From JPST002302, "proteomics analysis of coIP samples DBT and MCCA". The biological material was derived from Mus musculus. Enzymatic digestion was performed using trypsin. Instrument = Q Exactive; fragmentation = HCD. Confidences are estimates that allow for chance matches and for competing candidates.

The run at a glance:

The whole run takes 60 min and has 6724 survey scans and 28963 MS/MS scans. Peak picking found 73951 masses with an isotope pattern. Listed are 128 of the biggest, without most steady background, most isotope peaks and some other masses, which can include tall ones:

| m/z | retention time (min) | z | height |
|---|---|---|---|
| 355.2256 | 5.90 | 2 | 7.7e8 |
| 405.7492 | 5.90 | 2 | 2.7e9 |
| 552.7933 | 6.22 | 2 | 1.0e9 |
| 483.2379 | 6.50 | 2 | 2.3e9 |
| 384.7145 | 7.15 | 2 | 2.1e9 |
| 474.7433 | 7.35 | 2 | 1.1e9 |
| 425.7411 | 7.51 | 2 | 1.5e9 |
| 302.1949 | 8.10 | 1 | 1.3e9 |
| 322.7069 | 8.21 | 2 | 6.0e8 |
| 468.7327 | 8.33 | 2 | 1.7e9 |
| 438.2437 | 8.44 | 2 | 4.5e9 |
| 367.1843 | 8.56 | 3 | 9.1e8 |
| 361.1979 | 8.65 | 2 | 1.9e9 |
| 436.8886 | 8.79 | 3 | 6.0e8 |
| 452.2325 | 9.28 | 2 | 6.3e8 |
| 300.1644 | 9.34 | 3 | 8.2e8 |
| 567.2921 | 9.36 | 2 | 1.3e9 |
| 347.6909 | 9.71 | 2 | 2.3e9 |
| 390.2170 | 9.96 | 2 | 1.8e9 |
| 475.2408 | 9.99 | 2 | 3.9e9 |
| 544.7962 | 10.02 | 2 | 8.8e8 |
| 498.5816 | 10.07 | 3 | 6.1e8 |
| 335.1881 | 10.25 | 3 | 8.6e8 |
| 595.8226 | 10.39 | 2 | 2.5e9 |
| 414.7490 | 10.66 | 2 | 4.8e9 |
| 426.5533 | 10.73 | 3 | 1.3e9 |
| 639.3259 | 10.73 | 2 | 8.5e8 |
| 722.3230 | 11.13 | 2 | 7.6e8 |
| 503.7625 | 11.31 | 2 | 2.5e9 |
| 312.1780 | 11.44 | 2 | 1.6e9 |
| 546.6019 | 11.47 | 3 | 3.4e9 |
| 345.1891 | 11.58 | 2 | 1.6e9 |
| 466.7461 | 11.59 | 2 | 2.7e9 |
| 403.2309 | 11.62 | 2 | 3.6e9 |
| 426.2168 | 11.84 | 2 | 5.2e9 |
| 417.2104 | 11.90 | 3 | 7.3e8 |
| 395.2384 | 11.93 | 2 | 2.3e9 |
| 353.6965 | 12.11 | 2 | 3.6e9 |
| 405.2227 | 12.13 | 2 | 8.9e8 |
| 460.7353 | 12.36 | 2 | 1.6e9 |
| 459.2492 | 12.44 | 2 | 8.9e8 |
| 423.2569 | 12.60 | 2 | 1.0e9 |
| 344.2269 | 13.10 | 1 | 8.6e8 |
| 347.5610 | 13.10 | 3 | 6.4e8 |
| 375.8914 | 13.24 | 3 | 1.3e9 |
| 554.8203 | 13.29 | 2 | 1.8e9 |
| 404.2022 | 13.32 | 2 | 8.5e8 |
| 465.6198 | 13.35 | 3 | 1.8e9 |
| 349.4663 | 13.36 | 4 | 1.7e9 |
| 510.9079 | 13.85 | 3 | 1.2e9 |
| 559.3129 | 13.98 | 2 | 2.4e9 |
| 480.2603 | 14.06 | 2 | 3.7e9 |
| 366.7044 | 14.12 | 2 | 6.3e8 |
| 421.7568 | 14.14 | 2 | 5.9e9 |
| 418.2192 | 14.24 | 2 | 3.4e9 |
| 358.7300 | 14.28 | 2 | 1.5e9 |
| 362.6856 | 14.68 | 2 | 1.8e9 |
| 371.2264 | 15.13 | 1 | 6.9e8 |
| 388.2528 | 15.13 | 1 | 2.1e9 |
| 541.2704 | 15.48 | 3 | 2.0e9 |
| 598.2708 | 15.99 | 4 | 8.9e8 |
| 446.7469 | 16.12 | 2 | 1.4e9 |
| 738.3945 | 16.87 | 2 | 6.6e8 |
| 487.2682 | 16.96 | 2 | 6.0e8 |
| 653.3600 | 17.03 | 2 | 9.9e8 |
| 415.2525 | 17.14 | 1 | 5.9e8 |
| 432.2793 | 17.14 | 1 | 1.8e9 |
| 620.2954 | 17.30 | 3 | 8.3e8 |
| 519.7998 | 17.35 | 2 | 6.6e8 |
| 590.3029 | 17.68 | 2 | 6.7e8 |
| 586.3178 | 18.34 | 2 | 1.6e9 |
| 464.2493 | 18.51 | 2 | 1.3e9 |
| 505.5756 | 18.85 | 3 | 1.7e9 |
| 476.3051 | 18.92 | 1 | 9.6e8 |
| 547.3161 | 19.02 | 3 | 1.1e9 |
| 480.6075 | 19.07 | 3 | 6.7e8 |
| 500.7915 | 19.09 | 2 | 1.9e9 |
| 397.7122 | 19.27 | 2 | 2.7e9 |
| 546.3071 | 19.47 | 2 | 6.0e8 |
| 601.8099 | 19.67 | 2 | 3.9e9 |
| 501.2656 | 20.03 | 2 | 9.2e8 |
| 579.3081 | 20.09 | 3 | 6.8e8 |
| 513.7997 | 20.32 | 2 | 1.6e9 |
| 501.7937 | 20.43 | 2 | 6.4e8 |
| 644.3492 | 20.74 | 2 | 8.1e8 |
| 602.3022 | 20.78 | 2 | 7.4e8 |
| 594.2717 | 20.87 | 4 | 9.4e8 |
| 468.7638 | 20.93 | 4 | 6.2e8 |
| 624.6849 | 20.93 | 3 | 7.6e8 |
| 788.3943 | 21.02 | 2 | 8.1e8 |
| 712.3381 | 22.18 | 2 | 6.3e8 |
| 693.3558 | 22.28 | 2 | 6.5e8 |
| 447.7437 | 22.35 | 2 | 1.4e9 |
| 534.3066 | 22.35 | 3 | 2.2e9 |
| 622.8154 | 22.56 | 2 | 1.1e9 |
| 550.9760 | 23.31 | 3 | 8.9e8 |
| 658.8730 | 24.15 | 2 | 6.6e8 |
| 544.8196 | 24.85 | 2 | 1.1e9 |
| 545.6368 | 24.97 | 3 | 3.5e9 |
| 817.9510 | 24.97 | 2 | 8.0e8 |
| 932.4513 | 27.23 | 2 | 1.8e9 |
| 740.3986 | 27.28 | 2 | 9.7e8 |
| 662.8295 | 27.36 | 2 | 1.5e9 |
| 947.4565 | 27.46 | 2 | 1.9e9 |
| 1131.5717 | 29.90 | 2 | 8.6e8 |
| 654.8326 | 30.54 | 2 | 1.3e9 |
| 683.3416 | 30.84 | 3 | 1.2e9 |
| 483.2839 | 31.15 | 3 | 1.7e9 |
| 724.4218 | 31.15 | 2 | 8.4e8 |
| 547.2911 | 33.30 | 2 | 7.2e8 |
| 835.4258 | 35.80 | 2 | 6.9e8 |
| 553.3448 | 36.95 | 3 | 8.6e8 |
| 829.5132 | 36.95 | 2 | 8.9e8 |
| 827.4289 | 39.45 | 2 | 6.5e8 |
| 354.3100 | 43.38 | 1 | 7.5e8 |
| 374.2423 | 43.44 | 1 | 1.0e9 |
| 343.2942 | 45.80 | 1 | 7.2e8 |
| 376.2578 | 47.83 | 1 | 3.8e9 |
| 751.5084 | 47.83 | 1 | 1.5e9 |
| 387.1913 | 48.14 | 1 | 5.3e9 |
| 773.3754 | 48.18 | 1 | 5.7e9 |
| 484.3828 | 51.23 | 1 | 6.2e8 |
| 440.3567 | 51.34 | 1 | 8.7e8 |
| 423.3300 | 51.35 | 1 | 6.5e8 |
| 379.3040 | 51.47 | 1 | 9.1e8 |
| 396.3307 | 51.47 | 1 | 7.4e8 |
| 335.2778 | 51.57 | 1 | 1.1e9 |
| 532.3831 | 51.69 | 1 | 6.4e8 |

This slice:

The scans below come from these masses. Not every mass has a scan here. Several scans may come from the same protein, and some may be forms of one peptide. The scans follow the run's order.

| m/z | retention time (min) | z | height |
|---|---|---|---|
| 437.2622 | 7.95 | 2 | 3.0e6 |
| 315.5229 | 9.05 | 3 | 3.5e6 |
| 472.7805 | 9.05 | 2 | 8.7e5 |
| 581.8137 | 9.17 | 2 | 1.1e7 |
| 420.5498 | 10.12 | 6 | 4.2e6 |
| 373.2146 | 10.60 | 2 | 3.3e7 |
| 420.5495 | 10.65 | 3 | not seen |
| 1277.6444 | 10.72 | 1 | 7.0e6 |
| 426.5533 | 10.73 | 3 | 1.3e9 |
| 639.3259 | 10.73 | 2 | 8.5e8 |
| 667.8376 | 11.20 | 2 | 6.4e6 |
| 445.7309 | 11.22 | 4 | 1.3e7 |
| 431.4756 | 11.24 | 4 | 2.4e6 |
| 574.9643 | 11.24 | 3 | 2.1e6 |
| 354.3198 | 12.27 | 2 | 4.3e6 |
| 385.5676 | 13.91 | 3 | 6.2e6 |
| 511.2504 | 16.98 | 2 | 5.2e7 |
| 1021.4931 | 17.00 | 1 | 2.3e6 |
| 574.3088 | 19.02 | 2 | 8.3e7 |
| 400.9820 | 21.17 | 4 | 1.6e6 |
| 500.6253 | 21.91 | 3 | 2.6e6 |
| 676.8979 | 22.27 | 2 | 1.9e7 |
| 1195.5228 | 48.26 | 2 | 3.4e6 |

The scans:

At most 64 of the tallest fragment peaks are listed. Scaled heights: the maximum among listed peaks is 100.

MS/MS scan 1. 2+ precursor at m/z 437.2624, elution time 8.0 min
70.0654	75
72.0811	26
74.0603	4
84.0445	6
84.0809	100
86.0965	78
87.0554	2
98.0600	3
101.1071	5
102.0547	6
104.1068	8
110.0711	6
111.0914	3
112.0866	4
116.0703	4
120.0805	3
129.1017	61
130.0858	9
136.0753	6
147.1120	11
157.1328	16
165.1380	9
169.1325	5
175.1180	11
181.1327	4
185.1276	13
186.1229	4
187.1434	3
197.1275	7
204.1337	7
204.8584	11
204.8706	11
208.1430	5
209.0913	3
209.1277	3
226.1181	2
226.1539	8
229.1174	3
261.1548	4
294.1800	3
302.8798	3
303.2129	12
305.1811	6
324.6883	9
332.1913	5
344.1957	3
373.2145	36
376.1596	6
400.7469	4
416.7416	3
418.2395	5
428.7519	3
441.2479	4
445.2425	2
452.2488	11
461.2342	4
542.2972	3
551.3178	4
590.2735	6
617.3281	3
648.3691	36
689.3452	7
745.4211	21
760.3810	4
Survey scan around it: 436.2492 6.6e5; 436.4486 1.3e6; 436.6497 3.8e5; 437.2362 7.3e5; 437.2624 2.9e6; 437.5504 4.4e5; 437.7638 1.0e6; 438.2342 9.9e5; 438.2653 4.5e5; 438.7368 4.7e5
ID: KPPVFTGK
Confidence: 99%
From: Lipoamide acyltransferase component of branched-chain alpha-keto acid dehydrogenase complex, mitochondrial (Dbt, P53395)
Explained peaks: immonium P (70.0654), immonium V (72.0811), immonium T (74.0603), immonium K-NH3 (84.0809), a(1) (101.1071), immonium F (120.0805), y(1)-H2O (129.1017), y(1)-NH3 (130.0858), y(1) (147.1120), y(2)-H2O (186.1229), y(2) (204.1337), b(2)-H2O (208.1430), b(2)-NH3 (209.1277), b(2) (226.1539), int(PPV) (294.1800), y(3) (305.1811), y(6) 2+ (324.6883), int(PVF) (344.1957), y(7) 2+ (373.2145), parent-NH3 2+ (428.7519), int(PPVF) (441.2479), int(PVFT) (445.2425), y(4) (452.2488), int(PPVFT) (542.2972), y(5) (551.3178), y(6) (648.3691), y(7) (745.4211)

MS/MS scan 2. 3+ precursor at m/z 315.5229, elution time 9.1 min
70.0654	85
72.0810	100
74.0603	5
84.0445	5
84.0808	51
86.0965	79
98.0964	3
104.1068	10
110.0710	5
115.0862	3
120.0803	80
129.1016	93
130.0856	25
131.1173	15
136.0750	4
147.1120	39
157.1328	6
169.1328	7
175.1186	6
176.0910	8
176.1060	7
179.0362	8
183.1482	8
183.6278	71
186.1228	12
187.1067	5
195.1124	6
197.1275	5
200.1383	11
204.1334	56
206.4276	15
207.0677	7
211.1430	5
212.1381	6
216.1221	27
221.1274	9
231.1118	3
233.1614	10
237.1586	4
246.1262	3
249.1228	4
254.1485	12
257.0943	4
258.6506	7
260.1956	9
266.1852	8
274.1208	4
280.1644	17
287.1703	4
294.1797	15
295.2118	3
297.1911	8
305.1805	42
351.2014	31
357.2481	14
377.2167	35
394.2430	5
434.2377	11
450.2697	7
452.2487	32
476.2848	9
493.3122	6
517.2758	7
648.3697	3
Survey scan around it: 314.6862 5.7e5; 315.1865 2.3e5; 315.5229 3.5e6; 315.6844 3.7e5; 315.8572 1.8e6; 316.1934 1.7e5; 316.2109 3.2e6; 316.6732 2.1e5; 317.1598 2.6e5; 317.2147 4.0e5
Relative to scan 1, the neutral mass is about 71.04 Da heavier. Recurring here: that scan's y(1), y(2), y(3), y(4) and y(6). Shifted by that mass: that scan's b(2) to 297.1911 (b(3) here).
ID: AKPPVFTGK
Confidence: 99%
From: Lipoamide acyltransferase component of branched-chain alpha-keto acid dehydrogenase complex, mitochondrial (Dbt, P53395)
Explained peaks: immonium P (70.0654), immonium V (72.0810), y(1) 2+ (74.0603), immonium K-NH3 (84.0808), immonium F (120.0803), y(1)-H2O (129.1016), y(1)-NH3 (130.0856), y(1) (147.1120), int(PV-CO) (169.1328), y(2)-H2O (186.1228), y(2)-NH3 (187.1067), int(PP) (195.1124), int(PV) (197.1275), b(2) (200.1383), y(2) (204.1334), int(FT-CO) (221.1274), int(FT-H2O) (231.1118), int(FT) (249.1228), b(3)-NH3 (280.1644), y(3)-H2O (287.1703), int(PPV) (294.1797), b(3) (297.1911), y(3) (305.1805), b(4)-NH3 (377.2167), b(4) (394.2430), y(4)-H2O (434.2377), y(4) (452.2487), b(5)-NH3 (476.2848), b(5) (493.3122), y(6) (648.3697)

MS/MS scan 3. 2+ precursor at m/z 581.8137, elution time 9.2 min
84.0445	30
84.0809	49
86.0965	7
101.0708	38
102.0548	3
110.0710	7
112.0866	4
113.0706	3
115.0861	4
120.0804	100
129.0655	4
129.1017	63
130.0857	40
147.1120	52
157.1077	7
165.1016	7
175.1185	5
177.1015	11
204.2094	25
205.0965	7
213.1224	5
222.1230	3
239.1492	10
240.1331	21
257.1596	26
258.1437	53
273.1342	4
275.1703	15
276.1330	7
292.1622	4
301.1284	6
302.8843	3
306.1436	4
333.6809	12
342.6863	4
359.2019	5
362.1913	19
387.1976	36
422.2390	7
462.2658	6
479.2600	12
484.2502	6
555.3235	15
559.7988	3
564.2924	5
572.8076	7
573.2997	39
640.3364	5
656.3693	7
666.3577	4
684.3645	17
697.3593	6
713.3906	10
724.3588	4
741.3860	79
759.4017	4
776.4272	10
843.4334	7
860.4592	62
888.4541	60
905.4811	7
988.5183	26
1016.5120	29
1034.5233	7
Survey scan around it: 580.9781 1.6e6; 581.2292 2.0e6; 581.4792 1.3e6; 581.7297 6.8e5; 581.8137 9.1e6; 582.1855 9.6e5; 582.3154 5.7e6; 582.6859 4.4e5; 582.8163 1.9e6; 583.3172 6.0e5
ID: RTEPVTGFQK
Confidence: 99%
From: Lipoamide acyltransferase component of branched-chain alpha-keto acid dehydrogenase complex, mitochondrial (Dbt, P53395)
Explained peaks: immonium E-H2O (84.0445), immonium K-NH3 (84.0809), immonium Q (101.0708), immonium E (102.0548), immonium R-NH3 (112.0866), immonium F (120.0804), y(1)-H2O (129.1017), y(1)-NH3 (130.0857), y(1) (147.1120), int(GF-CO) (177.1015), int(GF) (205.0965), y(2)-H2O (257.1596), y(2)-NH3 (258.1437), y(2) (275.1703), int(FQ) (276.1330), b(5) 2+ (292.1622), int(TGF) (306.1436), b(6)-H2O 2+ (333.6809), b(6) 2+ (342.6863), a(3) (359.2019), b(7)-H2O 2+ (362.1913), b(3) (387.1976), y(3) (422.2390), y(4) (479.2600), b(4) (484.2502), parent-H2O 2+ (572.8076), parent-NH3 2+ (573.2997), a(6) (656.3693), b(6)-H2O (666.3577), b(6) (684.3645), a(7) (713.3906), b(7)-NH3 (724.3588), b(7) (741.3860), y(7)-NH3 (759.4017), y(7) (776.4272), a(8) (860.4592), b(8) (888.4541), a(9) (988.5183), b(9) (1016.5120)

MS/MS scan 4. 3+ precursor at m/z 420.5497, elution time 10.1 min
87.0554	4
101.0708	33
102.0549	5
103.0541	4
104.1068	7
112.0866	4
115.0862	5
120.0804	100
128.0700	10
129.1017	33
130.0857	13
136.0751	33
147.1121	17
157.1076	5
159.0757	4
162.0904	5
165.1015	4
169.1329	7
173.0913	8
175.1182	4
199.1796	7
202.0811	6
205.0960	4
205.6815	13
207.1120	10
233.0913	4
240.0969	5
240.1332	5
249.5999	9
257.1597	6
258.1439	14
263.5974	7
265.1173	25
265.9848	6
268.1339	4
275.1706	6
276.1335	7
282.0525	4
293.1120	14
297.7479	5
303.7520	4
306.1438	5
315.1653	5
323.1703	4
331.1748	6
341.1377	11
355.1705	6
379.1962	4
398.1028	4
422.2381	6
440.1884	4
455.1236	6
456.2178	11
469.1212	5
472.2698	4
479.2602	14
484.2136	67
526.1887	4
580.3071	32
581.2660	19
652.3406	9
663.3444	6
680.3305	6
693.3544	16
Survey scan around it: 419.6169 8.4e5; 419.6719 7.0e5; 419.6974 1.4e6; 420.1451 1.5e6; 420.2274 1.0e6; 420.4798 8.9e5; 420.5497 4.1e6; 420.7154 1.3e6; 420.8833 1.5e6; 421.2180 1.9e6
ID: D(-h2o)RTEPVTGFQK
Confidence: 40%
Other contenders: DRT(-h2o)EPVTGFQK, 35%; DRTE(-h2o)PVTGFQK, 10%
From: Lipoamide acyltransferase component of branched-chain alpha-keto acid dehydrogenase complex, mitochondrial (Dbt, P53395)
Explained peaks (first sequence): immonium Q (101.0708), immonium E (102.0549), immonium R-NH3 (112.0866), immonium F (120.0804), y(1)-H2O (129.1017), y(1)-NH3 (130.0857), y(1) (147.1121), int(TG) (159.0757), int(GF) (205.0960), y(4) 2+ (240.1332), y(2)-H2O (257.1597), y(2)-NH3 (258.1439), y(2) (275.1706), int(FQ) (276.1335), int(TGF) (306.1438), b(3) (355.1705), y(3) (422.2381), a(4) (456.2178), y(4) (479.2602), b(4) (484.2136), y(5) (580.3071), b(5) (581.2660), a(6) (652.3406), b(6) (680.3305)

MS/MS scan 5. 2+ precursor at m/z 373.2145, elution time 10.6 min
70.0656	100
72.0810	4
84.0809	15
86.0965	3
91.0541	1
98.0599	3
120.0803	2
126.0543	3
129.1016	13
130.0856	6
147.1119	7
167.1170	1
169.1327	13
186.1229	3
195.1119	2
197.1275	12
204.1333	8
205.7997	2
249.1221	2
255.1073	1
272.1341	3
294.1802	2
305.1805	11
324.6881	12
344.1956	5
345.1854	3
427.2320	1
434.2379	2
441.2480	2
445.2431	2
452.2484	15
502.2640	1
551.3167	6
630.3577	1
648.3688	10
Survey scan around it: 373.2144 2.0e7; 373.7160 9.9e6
Against scan 1, the neutral mass is about 128.10 Da lighter. Recurring here: scan 1's y(1), y(2), y(3), y(4), y(5), y(6) and y(6) 2+.
ID: PPVFTGK
Confidence: 99%
From: Lipoamide acyltransferase component of branched-chain alpha-keto acid dehydrogenase complex, mitochondrial (Dbt, P53395)
Explained peaks: immonium P (70.0656), immonium V (72.0810), immonium K-NH3 (84.0809), immonium F (120.0803), y(1)-H2O (129.1016), y(1)-NH3 (130.0856), y(1) (147.1119), a(2) (167.1170), int(PV-CO) (169.1327), y(2)-H2O (186.1229), b(2) (195.1119), int(PV) (197.1275), y(2) (204.1333), int(FT) (249.1221), b(3) (294.1802), y(3) (305.1805), y(6) 2+ (324.6881), int(PVF) (344.1956), y(4)-H2O (434.2379), b(4) (441.2480), int(PVFT) (445.2431), y(4) (452.2484), int(PVFTG) (502.2640), y(5) (551.3167), y(6)-H2O (630.3577), y(6) (648.3688)

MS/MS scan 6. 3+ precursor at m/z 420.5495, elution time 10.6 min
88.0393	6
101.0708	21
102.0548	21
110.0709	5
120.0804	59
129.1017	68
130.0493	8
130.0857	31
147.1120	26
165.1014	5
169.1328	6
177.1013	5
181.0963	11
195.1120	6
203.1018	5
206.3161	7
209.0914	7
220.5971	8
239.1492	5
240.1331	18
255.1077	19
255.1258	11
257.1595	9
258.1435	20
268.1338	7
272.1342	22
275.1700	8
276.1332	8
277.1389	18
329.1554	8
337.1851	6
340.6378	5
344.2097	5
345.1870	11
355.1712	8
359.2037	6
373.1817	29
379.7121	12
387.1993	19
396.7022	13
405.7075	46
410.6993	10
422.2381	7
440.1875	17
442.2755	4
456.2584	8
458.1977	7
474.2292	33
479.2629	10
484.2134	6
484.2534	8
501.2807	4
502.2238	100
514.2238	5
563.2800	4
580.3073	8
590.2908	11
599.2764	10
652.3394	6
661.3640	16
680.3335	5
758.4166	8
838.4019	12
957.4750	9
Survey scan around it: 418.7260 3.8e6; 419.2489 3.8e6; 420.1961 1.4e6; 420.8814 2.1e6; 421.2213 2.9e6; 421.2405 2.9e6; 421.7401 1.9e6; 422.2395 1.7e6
ID: no confident match

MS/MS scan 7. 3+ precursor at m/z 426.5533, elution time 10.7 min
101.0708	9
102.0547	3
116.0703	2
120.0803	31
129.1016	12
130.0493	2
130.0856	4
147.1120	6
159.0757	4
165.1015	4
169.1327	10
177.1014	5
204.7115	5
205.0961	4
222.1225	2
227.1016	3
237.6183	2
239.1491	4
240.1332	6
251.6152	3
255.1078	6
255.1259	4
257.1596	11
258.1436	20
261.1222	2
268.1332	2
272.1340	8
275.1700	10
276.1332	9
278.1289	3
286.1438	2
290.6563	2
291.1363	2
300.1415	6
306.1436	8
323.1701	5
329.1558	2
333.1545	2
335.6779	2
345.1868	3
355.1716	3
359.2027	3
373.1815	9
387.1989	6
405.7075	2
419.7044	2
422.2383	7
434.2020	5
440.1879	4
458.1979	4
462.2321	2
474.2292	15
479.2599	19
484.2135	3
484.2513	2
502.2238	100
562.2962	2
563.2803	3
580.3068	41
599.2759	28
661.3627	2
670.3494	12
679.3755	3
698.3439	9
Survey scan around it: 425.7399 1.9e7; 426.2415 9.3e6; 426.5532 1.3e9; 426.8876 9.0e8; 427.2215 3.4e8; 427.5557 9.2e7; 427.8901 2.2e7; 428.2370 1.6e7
Relative to scan 3, this peptide measures about 115.03 Da heavier. Recurring here: that scan's y(1), y(2), y(3) and y(4). Shifted by that mass: that scan's b(3) to 502.2238 (b(4) here), b(4) to 599.2759 (b(5) here).
ID: DRTEPVTGFQK
Confidence: 99%
From: Lipoamide acyltransferase component of branched-chain alpha-keto acid dehydrogenase complex, mitochondrial (Dbt, P53395)
Explained peaks: immonium Q (101.0708), immonium E (102.0547), immonium F (120.0803), y(1)-H2O (129.1016), y(1)-NH3 (130.0856), y(1) (147.1120), int(TG) (159.0757), int(GF-CO) (177.1014), int(GF) (205.0961), int(EP) (227.1016), y(4) 2+ (240.1332), b(4) 2+ (251.6152), b(2)-NH3 (255.1078), y(2)-H2O (257.1596), y(2)-NH3 (258.1436), b(2) (272.1340), y(2) (275.1700), int(FQ) (276.1332), y(5) 2+ (290.6563), b(5)-H2O 2+ (291.1363), b(5) 2+ (300.1415), int(TGF) (306.1436), int(GFQ) (333.1545), a(3) (345.1868), b(3)-H2O (355.1716), b(3) (373.1815), int(RTE) (387.1989), b(8)-H2O 2+ (419.7044), y(3) (422.2383), int(TGFQ) (434.2020), y(4)-NH3 (462.2321), a(4) (474.2292), y(4) (479.2599), b(4)-H2O (484.2135), int(RTEP) (484.2513), b(4) (502.2238), y(5)-H2O (562.2962), y(5)-NH3 (563.2803), y(5) (580.3068), b(5) (599.2759), y(6)-H2O (661.3627), a(6) (670.3494), y(6) (679.3755), b(6) (698.3439)

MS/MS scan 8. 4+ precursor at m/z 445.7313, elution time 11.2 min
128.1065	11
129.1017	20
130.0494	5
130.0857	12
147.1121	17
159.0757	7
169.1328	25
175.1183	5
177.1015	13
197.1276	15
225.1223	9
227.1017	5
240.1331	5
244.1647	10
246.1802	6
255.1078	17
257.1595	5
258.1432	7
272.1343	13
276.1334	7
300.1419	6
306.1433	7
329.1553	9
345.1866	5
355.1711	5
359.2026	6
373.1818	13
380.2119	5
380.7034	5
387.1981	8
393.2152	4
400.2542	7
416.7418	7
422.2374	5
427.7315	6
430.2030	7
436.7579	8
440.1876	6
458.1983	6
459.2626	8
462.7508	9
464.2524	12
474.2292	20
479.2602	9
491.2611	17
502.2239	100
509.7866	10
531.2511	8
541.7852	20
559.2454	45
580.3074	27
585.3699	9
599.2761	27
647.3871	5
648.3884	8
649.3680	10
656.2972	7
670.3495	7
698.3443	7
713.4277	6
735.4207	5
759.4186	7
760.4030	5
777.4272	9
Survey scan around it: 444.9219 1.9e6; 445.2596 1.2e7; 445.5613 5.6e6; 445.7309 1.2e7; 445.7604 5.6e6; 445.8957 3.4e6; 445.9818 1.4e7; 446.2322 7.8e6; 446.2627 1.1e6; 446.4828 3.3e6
Compared with scan 7, this peptide measures about 502.26 Da heavier. Recurring here: that scan's b(2), b(3), b(4), b(5), b(5) 2+, b(6) and y(1). Moved by the same mass, divided by the ion's charge: scan 7's y(2) to 777.4272 (y(6) here), y(4) 2+ to 491.2611 (y(8) 2+ here), y(5) 2+ to 541.7852 (y(9) 2+ here).
ID: DRTEPVTGFQK(cam)AM(ox)VK
Confidence: 90%
From: Lipoamide acyltransferase component of branched-chain alpha-keto acid dehydrogenase complex, mitochondrial (Dbt, P53395)
Explained peaks: y(1)-H2O (129.1017), y(1)-NH3 (130.0857), y(1) (147.1121), int(TG) (159.0757), int(PV-CO) (169.1328), int(PV) (197.1276), int(EP) (227.1017), int(VTG-H2O) (240.1331), y(2) (246.1802), b(2)-NH3 (255.1078), int(K(cam)A) (257.1595), int(VTG) (258.1432), b(2) (272.1343), int(FQ) (276.1334), b(5) 2+ (300.1419), int(TGF) (306.1433), a(3) (345.1866), b(3)-H2O (355.1711), b(3) (373.1818), y(6)-NH3 2+ (380.7034), int(RTE) (387.1981), y(3) (393.2152), y(4)-CH4SO (400.2542), y(8)-CH4SO 2+ (459.2626), y(7) 2+ (462.7508), y(4) (464.2524), a(4) (474.2292), y(8) 2+ (491.2611), b(4) (502.2239), y(9)-CH4SO 2+ (509.7866), y(9) 2+ (541.7852), y(5)-CH4SO (585.3699), b(5) (599.2761), y(5) (649.3680), a(6) (670.3495), b(6) (698.3443), y(6)-CH4SO (713.4277), y(6)-NH3 (760.4030), y(6) (777.4272)

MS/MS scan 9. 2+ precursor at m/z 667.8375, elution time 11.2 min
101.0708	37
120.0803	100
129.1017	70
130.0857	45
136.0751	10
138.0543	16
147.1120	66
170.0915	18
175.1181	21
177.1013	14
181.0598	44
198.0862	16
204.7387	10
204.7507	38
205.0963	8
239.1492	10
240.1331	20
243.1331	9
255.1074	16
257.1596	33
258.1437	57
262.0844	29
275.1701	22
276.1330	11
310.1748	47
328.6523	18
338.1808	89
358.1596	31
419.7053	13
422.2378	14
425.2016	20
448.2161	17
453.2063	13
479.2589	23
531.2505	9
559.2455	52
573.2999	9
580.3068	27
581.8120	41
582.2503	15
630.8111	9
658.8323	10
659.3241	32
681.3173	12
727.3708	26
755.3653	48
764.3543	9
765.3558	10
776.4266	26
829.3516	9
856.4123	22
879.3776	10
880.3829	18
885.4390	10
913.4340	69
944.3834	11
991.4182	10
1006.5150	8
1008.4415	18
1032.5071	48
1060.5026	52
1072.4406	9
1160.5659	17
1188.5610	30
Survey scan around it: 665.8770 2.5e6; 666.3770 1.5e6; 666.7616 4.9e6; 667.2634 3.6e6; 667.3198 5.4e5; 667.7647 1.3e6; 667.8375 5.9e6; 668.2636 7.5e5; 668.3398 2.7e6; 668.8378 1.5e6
ID: (cam)-DRTEPVTGFQK
Confidence: 40%
Other contenders: D(cam)RTEPVTGFQK, 35%; DRTE(cam)PVTGFQK, 5%
From: Lipoamide acyltransferase component of branched-chain alpha-keto acid dehydrogenase complex, mitochondrial (Dbt, P53395)
Explained peaks (first sequence): immonium Q (101.0708), immonium F (120.0803), y(1)-H2O (129.1017), y(1)-NH3 (130.0857), y(1) (147.1120), int(GF-CO) (177.1013), int(GF) (205.0963), y(2)-H2O (257.1596), y(2)-NH3 (258.1437), y(2) (275.1701), int(FQ) (276.1330), b(5) 2+ (328.6523), b(7)-H2O 2+ (419.7053), y(3) (422.2378), b(8)-H2O 2+ (448.2161), y(4) (479.2589), a(4) (531.2505), b(4) (559.2455), y(10)-NH3 2+ (573.2999), y(5) (580.3068), y(10) 2+ (581.8120), parent-H2O 2+ (658.8323), parent-NH3 2+ (659.3241), a(6) (727.3708), b(6) (755.3653), y(7) (776.4266), b(7) (856.4123), a(8) (885.4390), b(8) (913.4340), y(9) (1006.5150), a(9) (1032.5071), b(9) (1060.5026), a(10) (1160.5659), b(10) (1188.5610)

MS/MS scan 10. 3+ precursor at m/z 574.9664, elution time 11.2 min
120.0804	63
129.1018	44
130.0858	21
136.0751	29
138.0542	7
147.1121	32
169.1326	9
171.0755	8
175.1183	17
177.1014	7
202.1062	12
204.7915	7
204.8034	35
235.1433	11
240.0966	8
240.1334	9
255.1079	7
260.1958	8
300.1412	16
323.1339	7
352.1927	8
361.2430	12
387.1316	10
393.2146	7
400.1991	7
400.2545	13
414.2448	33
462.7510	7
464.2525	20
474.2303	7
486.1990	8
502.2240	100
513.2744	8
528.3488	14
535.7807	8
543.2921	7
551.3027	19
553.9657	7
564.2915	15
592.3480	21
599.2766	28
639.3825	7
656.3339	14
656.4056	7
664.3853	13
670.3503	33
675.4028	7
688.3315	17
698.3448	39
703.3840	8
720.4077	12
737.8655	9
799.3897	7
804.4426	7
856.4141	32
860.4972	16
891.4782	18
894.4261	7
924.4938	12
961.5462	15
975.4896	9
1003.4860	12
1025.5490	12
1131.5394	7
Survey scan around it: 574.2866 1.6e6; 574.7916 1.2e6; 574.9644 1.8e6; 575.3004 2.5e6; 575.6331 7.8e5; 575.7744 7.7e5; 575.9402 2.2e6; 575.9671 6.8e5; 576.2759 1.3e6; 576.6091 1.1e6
Relative to scan 8, this peptide measures about 57.02 Da lighter. Recurring here: that scan's b(4), b(5), b(5) 2+, b(6), y(1), y(3) and y(4). Moved by the same mass, divided by the ion's charge: that scan's y(5) to 592.3480, y(6) to 720.4077, y(8) 2+ to 462.7510, y(9) 2+ to 513.2744.
ID: DRTEPVTGFQKAM(ox)VK
Confidence: 99%
From: Lipoamide acyltransferase component of branched-chain alpha-keto acid dehydrogenase complex, mitochondrial (Dbt, P53395)
Explained peaks: immonium F (120.0804), y(1)-H2O (129.1018), y(1)-NH3 (130.0858), y(1) (147.1121), b(2)-NH3 (255.1079), b(5) 2+ (300.1412), y(6)-NH3 2+ (352.1927), y(3) (393.2146), b(7) 2+ (400.1991), y(4)-CH4SO (400.2545), y(8) 2+ (462.7510), y(4) (464.2525), a(4) (474.2303), b(4) (502.2240), y(9) 2+ (513.2744), y(5)-CH4SO (528.3488), y(5) (592.3480), b(5) (599.2766), y(6)-CH4SO (656.4056), a(6) (670.3503), b(6) (698.3448), y(6)-NH3 (703.3840), y(6) (720.4077), b(7) (799.3897), b(8) (856.4141), y(8)-CH4SO (860.4972), y(8) (924.4938), y(9)-CH4SO (961.5462), a(9) (975.4896), b(9) (1003.4860), y(9) (1025.5490), b(10) (1131.5394)

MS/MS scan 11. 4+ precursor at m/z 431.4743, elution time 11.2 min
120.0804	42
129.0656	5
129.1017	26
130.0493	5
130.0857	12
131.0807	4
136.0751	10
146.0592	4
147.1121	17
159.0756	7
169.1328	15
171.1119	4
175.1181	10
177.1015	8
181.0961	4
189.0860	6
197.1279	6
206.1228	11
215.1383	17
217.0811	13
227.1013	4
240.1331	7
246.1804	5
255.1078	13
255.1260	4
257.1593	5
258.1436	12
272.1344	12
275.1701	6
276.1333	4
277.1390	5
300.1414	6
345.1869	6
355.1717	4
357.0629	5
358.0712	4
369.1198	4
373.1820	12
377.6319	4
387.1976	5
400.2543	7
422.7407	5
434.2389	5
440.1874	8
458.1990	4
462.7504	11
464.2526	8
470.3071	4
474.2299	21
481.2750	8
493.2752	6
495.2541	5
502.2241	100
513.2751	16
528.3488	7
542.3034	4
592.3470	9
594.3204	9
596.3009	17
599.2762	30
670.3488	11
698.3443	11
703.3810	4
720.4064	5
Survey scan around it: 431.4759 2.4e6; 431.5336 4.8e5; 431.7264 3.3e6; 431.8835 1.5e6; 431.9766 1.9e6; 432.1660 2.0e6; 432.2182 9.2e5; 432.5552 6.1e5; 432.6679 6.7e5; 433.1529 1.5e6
Same neutral mass as scan 10, at another charge and at about the same time. Shared peaks include that scan's b(5) 2+, b(6), y(1), y(4), y(5), y(6), y(8) 2+ and y(9) 2+.
ID: DRTEPVTGFQKAM(ox)VK
Confidence: 99%
From: Lipoamide acyltransferase component of branched-chain alpha-keto acid dehydrogenase complex, mitochondrial (Dbt, P53395)
Explained peaks: immonium F (120.0804), y(1)-H2O (129.1017), y(1)-NH3 (130.0857), int(TG-CO) (131.0807), y(1) (147.1121), int(TG) (159.0756), int(PV-CO) (169.1328), int(PV) (197.1279), int(EP) (227.1013), int(VTG-H2O) (240.1331), y(2) (246.1804), b(2)-NH3 (255.1078), int(QK) (257.1593), int(VTG) (258.1436), b(2) (272.1344), int(FQ) (276.1333), b(5) 2+ (300.1414), a(3) (345.1869), b(3)-H2O (355.1717), b(3) (373.1820), int(RTE) (387.1976), y(4)-CH4SO (400.2543), y(7) 2+ (434.2389), y(8) 2+ (462.7504), y(4) (464.2526), a(4) (474.2299), y(9)-CH4SO 2+ (481.2750), b(4) (502.2241), y(9) 2+ (513.2751), y(5)-CH4SO (528.3488), y(5) (592.3470), b(5) (599.2762), a(6) (670.3488), b(6) (698.3443), y(6)-NH3 (703.3810), y(6) (720.4064)

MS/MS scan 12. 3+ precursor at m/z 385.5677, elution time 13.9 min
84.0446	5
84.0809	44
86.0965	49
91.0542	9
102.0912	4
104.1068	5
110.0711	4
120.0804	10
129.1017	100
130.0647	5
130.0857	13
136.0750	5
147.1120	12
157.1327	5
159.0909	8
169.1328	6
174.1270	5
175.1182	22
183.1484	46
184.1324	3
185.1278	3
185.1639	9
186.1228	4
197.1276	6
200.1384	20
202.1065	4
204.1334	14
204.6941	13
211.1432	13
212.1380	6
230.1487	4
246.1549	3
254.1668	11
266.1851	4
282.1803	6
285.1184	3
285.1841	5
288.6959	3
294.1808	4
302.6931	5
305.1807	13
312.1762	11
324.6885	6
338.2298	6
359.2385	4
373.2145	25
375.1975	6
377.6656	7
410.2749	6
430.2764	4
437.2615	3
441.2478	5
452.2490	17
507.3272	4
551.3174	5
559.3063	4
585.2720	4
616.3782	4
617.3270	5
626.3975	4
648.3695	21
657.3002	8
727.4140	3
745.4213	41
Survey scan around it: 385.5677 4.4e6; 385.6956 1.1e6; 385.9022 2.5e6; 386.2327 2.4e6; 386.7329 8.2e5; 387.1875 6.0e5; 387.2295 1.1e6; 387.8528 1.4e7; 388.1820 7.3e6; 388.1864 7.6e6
Relative to scan 2, this peptide measures about 210.13 Da heavier. Recurring here: that scan's y(1), y(2), y(3), y(4) and y(6). Moved by the same mass: that scan's b(2) to 410.2749 (b(4) here), b(3) to 507.3272 (b(5) here).
ID: PIAKPPVFTGK
Confidence: 99%
From: Lipoamide acyltransferase component of branched-chain alpha-keto acid dehydrogenase complex, mitochondrial (Dbt, P53395)
Explained peaks: immonium K-NH3 (84.0809), immonium L/I (86.0965), immonium F (120.0804), y(1)-H2O (129.1017), y(1)-NH3 (130.0857), y(1) (147.1120), int(IA-CO) (157.1327), a(2) (183.1484), int(IA) (185.1278), y(2)-H2O (186.1228), b(4)-NH3 2+ (197.1276), int(AK) (200.1384), y(2) (204.1334), b(2) (211.1432), b(5) 2+ (254.1668), b(3) (282.1803), b(6)-NH3 2+ (294.1808), b(6) 2+ (302.6931), y(3) (305.1807), y(6) 2+ (324.6885), y(7) 2+ (373.2145), b(4) (410.2749), y(8) 2+ (437.2615), int(PPVF) (441.2478), y(4) (452.2490), b(5) (507.3272), y(5) (551.3174), y(6) (648.3695), y(7)-H2O (727.4140), y(7) (745.4213)

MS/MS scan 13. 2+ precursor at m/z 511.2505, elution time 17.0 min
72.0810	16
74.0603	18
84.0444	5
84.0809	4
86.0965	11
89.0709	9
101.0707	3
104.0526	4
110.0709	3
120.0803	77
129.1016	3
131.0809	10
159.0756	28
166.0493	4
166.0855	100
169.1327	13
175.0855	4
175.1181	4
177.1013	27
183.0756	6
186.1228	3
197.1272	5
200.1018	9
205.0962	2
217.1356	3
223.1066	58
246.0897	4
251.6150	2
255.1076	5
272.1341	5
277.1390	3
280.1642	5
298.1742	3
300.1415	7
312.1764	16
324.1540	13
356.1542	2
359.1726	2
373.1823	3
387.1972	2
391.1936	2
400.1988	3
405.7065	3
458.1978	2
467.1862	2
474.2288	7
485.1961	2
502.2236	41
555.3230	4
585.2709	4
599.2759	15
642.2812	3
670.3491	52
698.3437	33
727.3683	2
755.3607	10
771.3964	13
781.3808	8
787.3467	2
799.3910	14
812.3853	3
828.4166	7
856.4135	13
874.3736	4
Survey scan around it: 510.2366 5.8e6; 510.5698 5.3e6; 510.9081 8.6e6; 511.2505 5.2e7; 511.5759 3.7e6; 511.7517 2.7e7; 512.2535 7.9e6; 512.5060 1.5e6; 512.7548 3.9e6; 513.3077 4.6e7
Compared with scan 7, the neutral mass is about 256.15 Da lighter. Recurring here: scan 7's b(2), b(3), b(4), b(4) 2+, b(5), b(5) 2+ and b(6). Moved by the same mass: scan 7's y(3) to 166.0855 (y(1) here), y(4) to 223.1066 (y(2) here), y(5) to 324.1540 (y(3) here).
ID: DRTEPVTGF
Confidence: 99%
From: Lipoamide acyltransferase component of branched-chain alpha-keto acid dehydrogenase complex, mitochondrial (Dbt, P53395)
Explained peaks: immonium V (72.0810), immonium T (74.0603), immonium E-H2O (84.0444), immonium F (120.0803), int(TG-CO) (131.0809), int(TG) (159.0756), y(1) (166.0855), int(PV-CO) (169.1327), int(PV) (197.1272), y(2)-H2O (205.0962), y(2) (223.1066), b(4) 2+ (251.6150), b(2)-NH3 (255.1076), b(2) (272.1341), int(PVT-H2O) (280.1642), int(PVT) (298.1742), b(5) 2+ (300.1415), y(3) (324.1540), b(3)-NH3 (356.1542), b(3) (373.1823), int(RTE) (387.1972), b(7)-H2O 2+ (391.1936), b(7) 2+ (400.1988), a(4) (474.2288), b(4)-NH3 (485.1961), b(4) (502.2236), b(5) (599.2759), a(6) (670.3491), b(6) (698.3437), a(7) (771.3964), b(7)-H2O (781.3808), b(7) (799.3910), a(8) (828.4166), b(8) (856.4135)

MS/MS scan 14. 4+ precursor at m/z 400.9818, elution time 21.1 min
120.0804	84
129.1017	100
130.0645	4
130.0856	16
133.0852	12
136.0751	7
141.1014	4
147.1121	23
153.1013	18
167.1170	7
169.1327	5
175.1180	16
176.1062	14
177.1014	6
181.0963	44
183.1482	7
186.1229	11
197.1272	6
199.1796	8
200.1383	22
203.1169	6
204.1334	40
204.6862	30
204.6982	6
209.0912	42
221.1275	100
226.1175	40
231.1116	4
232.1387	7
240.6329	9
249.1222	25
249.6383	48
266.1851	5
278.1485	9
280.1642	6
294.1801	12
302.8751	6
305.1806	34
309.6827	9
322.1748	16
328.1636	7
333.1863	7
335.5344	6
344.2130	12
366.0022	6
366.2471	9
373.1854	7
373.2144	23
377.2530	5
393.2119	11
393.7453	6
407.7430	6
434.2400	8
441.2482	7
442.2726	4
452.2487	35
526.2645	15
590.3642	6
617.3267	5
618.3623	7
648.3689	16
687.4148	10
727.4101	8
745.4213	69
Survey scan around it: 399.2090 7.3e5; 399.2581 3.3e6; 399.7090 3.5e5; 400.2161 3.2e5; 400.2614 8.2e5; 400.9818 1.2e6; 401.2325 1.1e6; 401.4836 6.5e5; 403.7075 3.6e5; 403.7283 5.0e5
Relative to scan 12, the neutral mass is about 446.22 Da heavier. The peaks in common include that scan's y(1), y(2), y(3), y(4), y(6), y(7) and y(7) 2+.
ID: TFPTPIAKPPVFTGK
Confidence: 99%
From: Lipoamide acyltransferase component of branched-chain alpha-keto acid dehydrogenase complex, mitochondrial (Dbt, P53395)
Explained peaks: immonium F (120.0804), y(1)-H2O (129.1017), y(1)-NH3 (130.0856), y(1) (147.1121), int(PV-CO) (169.1327), y(2)-H2O (186.1229), int(PV) (197.1272), int(AK) (200.1383), y(2) (204.1334), a(2) (221.1275), b(2)-H2O (231.1116), b(2) (249.1222), int(PPV) (294.1801), y(3) (305.1806), b(3)-H2O (328.1636), y(7) 2+ (373.2144), y(4)-H2O (434.2400), int(PPVF) (441.2482), y(4) (452.2487), b(5)-H2O (526.2645), y(6) (648.3689), y(7)-H2O (727.4101), y(7) (745.4213)

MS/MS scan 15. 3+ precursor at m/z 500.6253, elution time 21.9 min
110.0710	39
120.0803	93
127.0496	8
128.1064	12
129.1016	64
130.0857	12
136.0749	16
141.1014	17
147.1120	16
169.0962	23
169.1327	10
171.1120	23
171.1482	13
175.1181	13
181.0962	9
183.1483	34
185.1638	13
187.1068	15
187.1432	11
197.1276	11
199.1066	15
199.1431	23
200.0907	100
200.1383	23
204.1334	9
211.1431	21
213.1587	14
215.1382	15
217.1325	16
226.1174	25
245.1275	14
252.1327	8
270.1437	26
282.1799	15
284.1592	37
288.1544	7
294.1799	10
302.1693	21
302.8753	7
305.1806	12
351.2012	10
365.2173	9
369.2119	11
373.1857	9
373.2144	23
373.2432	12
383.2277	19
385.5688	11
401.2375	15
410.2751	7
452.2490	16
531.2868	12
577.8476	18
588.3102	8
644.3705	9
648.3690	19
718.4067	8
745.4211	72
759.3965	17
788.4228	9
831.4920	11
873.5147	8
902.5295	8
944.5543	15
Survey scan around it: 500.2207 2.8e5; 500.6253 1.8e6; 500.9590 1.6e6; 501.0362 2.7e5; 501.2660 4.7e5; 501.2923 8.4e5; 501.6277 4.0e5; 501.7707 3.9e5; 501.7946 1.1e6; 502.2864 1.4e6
Relative to scan 14, the neutral mass is about 101.04 Da lighter. Shared peaks include scan 14's y(1), y(2), y(3), y(4), y(6), y(7) and y(7) 2+.
ID: FPTPIAKPPVFTGK
Confidence: 99%
From: Lipoamide acyltransferase component of branched-chain alpha-keto acid dehydrogenase complex, mitochondrial (Dbt, P53395)
Explained peaks: immonium F (120.0803), y(1)-H2O (129.1016), y(1)-NH3 (130.0857), y(1) (147.1120), y(2)-NH3 (187.1068), y(2) (204.1334), a(2) (217.1325), b(2) (245.1275), int(PIA) (282.1799), y(3)-NH3 (288.1544), int(PPV) (294.1799), y(3) (305.1806), y(7) 2+ (373.2144), int(TPIA) (383.2277), y(11) 3+ (385.5688), int(PIAK) (410.2751), y(4) (452.2490), y(11) 2+ (577.8476), y(6) (648.3690), y(7) (745.4211), y(8) (873.5147), y(9) (944.5543)

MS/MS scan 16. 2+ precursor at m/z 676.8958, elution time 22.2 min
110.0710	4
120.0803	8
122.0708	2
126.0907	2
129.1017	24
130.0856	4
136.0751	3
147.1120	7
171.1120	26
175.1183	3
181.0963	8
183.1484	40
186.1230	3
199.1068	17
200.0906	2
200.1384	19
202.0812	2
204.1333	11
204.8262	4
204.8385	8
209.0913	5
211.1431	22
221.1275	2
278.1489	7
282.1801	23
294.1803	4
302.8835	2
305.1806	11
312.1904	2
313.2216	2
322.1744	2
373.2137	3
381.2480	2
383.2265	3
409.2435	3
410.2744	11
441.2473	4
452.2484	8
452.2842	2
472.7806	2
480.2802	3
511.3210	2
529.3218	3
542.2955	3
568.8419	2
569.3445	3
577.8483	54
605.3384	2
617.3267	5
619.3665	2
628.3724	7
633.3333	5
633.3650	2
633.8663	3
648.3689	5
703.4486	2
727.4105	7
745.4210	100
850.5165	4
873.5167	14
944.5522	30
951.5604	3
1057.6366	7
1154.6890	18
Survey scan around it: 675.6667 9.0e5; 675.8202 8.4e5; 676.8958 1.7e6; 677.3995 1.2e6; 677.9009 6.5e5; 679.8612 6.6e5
Against scan 15, the neutral mass is about 147.08 Da lighter. The peaks in common include that scan's y(3), y(4), y(6), y(7), y(7) 2+, y(8), y(9) and y(11) 2+.
ID: PTPIAKPPVFTGK
Confidence: 99%
From: Lipoamide acyltransferase component of branched-chain alpha-keto acid dehydrogenase complex, mitochondrial (Dbt, P53395)
Explained peaks: immonium F (120.0803), y(1)-H2O (129.1017), y(1)-NH3 (130.0856), y(1) (147.1120), a(2) (171.1120), b(2)-H2O (181.0963), int(PI-CO) (183.1484), y(2)-H2O (186.1230), b(2) (199.1068), int(AK) (200.1384), y(2) (204.1333), int(PI) (211.1431), b(3)-H2O (278.1489), int(PIA) (282.1801), int(PPV) (294.1803), y(3) (305.1806), int(TPI) (312.1904), int(IAK) (313.2216), y(7) 2+ (373.2137), a(4) (381.2480), int(TPIA) (383.2265), b(4) (409.2435), int(PIAK) (410.2744), int(PPVF) (441.2473), y(4) (452.2484), a(5) (452.2842), y(9) 2+ (472.7806), b(5) (480.2802), y(10) 2+ (529.3218), int(PPVFT) (542.2955), y(11)-H2O 2+ (568.8419), y(11) 2+ (577.8483), y(12)-H2O 2+ (619.3665), y(12) 2+ (628.3724), y(6) (648.3689), y(7)-H2O (727.4105), y(7) (745.4210), y(8) (873.5167), y(9) (944.5522), y(10) (1057.6366), y(11) (1154.6890)

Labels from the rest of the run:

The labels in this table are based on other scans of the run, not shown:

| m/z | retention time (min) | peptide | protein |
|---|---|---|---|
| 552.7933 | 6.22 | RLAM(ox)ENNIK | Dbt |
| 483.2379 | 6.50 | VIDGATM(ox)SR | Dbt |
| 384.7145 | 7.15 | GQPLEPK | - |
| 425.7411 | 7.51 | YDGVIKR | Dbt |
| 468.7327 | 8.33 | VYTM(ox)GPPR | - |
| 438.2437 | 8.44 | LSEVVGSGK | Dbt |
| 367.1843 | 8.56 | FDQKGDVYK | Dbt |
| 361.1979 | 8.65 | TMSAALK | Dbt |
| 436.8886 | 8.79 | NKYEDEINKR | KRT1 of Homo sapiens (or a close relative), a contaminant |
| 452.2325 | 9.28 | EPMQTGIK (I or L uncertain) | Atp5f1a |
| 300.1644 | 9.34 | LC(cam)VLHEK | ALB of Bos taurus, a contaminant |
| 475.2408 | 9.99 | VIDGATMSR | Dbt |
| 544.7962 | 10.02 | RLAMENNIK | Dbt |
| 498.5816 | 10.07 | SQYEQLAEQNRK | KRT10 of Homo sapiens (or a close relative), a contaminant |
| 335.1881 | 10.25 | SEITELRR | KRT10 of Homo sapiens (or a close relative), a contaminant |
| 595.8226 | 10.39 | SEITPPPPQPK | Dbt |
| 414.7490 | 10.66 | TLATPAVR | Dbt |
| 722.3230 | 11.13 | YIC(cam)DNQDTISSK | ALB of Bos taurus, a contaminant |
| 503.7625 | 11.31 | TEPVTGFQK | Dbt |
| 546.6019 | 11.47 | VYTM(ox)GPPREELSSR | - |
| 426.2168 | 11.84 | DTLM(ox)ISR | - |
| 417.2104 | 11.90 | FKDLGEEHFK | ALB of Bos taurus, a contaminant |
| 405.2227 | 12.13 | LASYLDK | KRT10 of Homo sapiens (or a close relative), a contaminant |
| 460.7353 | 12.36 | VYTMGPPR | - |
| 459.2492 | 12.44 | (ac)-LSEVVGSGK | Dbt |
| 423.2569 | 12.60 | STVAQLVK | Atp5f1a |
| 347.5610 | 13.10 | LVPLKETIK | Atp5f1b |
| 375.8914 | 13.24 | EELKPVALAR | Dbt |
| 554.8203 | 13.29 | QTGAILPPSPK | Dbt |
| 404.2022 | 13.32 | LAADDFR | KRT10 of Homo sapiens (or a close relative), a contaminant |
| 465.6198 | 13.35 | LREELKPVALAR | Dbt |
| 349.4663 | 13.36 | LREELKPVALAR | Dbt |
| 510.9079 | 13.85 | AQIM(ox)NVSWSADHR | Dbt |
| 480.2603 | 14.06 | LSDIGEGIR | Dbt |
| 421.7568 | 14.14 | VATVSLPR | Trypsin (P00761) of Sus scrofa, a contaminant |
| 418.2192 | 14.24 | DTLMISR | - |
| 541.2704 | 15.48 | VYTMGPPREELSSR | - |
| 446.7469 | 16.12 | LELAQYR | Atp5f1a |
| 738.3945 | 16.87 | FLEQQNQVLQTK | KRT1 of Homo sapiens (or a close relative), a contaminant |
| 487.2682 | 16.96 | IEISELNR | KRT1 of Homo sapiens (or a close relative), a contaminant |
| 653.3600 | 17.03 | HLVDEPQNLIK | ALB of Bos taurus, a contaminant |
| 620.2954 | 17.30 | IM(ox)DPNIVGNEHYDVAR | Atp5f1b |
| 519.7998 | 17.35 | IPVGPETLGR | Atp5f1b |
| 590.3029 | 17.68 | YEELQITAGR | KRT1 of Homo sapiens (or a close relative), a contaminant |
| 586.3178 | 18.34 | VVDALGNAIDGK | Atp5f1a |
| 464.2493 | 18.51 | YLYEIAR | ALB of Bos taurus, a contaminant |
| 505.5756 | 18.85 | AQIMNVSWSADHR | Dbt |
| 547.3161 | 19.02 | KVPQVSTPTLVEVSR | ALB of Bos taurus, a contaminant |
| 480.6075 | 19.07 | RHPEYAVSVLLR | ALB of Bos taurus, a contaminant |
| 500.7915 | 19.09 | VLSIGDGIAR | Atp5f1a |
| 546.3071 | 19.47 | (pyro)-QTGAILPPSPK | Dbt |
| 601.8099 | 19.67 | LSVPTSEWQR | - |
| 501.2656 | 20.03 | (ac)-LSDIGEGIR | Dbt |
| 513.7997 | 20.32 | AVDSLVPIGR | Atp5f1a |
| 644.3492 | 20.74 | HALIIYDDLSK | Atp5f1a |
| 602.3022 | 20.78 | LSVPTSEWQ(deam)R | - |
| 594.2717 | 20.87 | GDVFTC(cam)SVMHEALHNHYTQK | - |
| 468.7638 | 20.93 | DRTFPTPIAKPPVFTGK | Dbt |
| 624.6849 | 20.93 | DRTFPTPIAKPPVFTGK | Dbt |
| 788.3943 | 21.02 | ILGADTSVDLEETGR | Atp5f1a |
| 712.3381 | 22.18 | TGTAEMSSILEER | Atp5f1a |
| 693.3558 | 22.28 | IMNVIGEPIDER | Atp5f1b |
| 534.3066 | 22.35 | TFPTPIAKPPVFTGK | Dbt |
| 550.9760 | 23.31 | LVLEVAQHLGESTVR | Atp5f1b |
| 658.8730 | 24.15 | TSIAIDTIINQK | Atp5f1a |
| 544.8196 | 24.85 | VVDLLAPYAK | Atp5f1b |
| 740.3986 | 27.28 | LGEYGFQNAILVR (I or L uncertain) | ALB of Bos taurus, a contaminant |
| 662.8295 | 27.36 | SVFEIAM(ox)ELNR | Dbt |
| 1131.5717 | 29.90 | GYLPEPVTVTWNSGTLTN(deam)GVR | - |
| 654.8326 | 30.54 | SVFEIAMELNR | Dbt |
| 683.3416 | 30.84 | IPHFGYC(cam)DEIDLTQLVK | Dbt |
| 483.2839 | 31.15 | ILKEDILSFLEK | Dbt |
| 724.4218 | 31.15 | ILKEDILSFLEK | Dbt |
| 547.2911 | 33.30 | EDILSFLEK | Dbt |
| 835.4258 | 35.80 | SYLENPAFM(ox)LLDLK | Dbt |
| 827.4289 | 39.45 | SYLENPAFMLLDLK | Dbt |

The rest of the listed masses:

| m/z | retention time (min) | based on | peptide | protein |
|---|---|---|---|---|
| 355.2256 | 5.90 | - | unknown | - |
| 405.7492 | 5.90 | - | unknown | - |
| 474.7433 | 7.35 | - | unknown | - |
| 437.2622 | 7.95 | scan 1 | KPPVFTGK | Dbt |
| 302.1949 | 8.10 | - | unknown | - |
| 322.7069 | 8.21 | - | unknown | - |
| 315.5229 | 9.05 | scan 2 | AKPPVFTGK | Dbt |
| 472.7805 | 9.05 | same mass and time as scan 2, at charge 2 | AKPPVFTGK | Dbt |
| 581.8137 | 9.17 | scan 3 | RTEPVTGFQK | Dbt |
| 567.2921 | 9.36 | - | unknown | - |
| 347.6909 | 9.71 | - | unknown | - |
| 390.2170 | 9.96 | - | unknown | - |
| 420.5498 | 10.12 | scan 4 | D(-h2o)RTEPVTGFQK (site uncertain) | Dbt |
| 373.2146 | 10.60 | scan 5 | PPVFTGK | Dbt |
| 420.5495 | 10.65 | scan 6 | unknown | - |
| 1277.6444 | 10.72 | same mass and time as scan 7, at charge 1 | DRTEPVTGFQK | Dbt |
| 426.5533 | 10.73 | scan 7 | DRTEPVTGFQK | Dbt |
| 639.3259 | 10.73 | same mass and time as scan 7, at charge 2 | DRTEPVTGFQK | Dbt |
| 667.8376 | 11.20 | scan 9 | (cam)-DRTEPVTGFQK (site uncertain) | Dbt |
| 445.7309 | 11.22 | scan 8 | DRTEPVTGFQK(cam)AM(ox)VK | Dbt |
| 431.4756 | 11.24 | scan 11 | DRTEPVTGFQKAM(ox)VK | Dbt |
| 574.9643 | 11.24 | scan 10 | DRTEPVTGFQKAM(ox)VK | Dbt |
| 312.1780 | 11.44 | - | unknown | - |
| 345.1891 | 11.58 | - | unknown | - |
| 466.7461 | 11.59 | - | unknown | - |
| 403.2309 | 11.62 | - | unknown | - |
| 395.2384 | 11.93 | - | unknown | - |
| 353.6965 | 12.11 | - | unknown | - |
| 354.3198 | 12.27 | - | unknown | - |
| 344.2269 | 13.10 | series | likely an ethoxylated polymer, one of a series with steps of C2H4O | - |
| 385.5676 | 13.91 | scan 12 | PIAKPPVFTGK | Dbt |
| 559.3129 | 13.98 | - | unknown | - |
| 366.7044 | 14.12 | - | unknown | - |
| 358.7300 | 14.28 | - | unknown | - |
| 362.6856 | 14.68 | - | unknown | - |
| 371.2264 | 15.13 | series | likely an ethoxylated polymer, one of a series with steps of C2H4O | - |
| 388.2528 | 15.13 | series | likely an ethoxylated polymer, one of a series with steps of C2H4O | - |
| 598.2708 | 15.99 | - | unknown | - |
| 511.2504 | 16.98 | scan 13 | DRTEPVTGF | Dbt |
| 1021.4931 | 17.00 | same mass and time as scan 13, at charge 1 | DRTEPVTGF | Dbt |
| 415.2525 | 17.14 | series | likely an ethoxylated polymer, one of a series with steps of C2H4O | - |
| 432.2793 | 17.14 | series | likely an ethoxylated polymer, one of a series with steps of C2H4O | - |
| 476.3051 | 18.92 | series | likely an ethoxylated polymer, one of a series with steps of C2H4O | - |
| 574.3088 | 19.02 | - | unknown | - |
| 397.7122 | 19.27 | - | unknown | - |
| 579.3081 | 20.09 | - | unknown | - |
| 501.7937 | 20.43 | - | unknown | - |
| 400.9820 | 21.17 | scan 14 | TFPTPIAKPPVFTGK | Dbt |
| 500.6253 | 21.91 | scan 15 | FPTPIAKPPVFTGK | Dbt |
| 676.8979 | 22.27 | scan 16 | PTPIAKPPVFTGK | Dbt |
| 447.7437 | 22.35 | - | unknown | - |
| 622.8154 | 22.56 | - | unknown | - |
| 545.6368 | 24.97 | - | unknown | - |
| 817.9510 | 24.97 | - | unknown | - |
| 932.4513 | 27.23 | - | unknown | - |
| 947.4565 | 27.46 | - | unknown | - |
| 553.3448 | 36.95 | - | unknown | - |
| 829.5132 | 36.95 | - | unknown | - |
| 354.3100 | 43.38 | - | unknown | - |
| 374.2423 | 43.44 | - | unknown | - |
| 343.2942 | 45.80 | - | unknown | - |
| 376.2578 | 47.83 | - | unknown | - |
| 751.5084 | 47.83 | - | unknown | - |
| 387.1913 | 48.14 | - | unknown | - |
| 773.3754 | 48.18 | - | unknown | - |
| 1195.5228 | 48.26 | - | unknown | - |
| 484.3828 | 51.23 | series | likely an ethoxylated polymer, one of a series with steps of C2H4O | - |
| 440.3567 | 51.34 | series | likely an ethoxylated polymer, one of a series with steps of C2H4O | - |
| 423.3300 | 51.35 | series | likely an ethoxylated polymer, one of a series with steps of C2H4O | - |
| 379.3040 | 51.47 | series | likely an ethoxylated polymer, one of a series with steps of C2H4O | - |
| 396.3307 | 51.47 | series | likely an ethoxylated polymer, one of a series with steps of C2H4O | - |
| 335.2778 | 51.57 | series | likely an ethoxylated polymer, one of a series with steps of C2H4O | - |
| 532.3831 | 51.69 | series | likely an ethoxylated polymer, one of a series with steps of C2H4O | - |

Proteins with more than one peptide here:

- Scans 1, 2, 3, 4, 5, 7, 8, 9, 10, 11, 12, 13, 14, 15 and 16: 11 peptides of Lipoamide acyltransferase component of branched-chain alpha-keto acid dehydrogenase complex, mitochondrial (Dbt, P53395). These scans cover residues 236-265 of its 482 residues.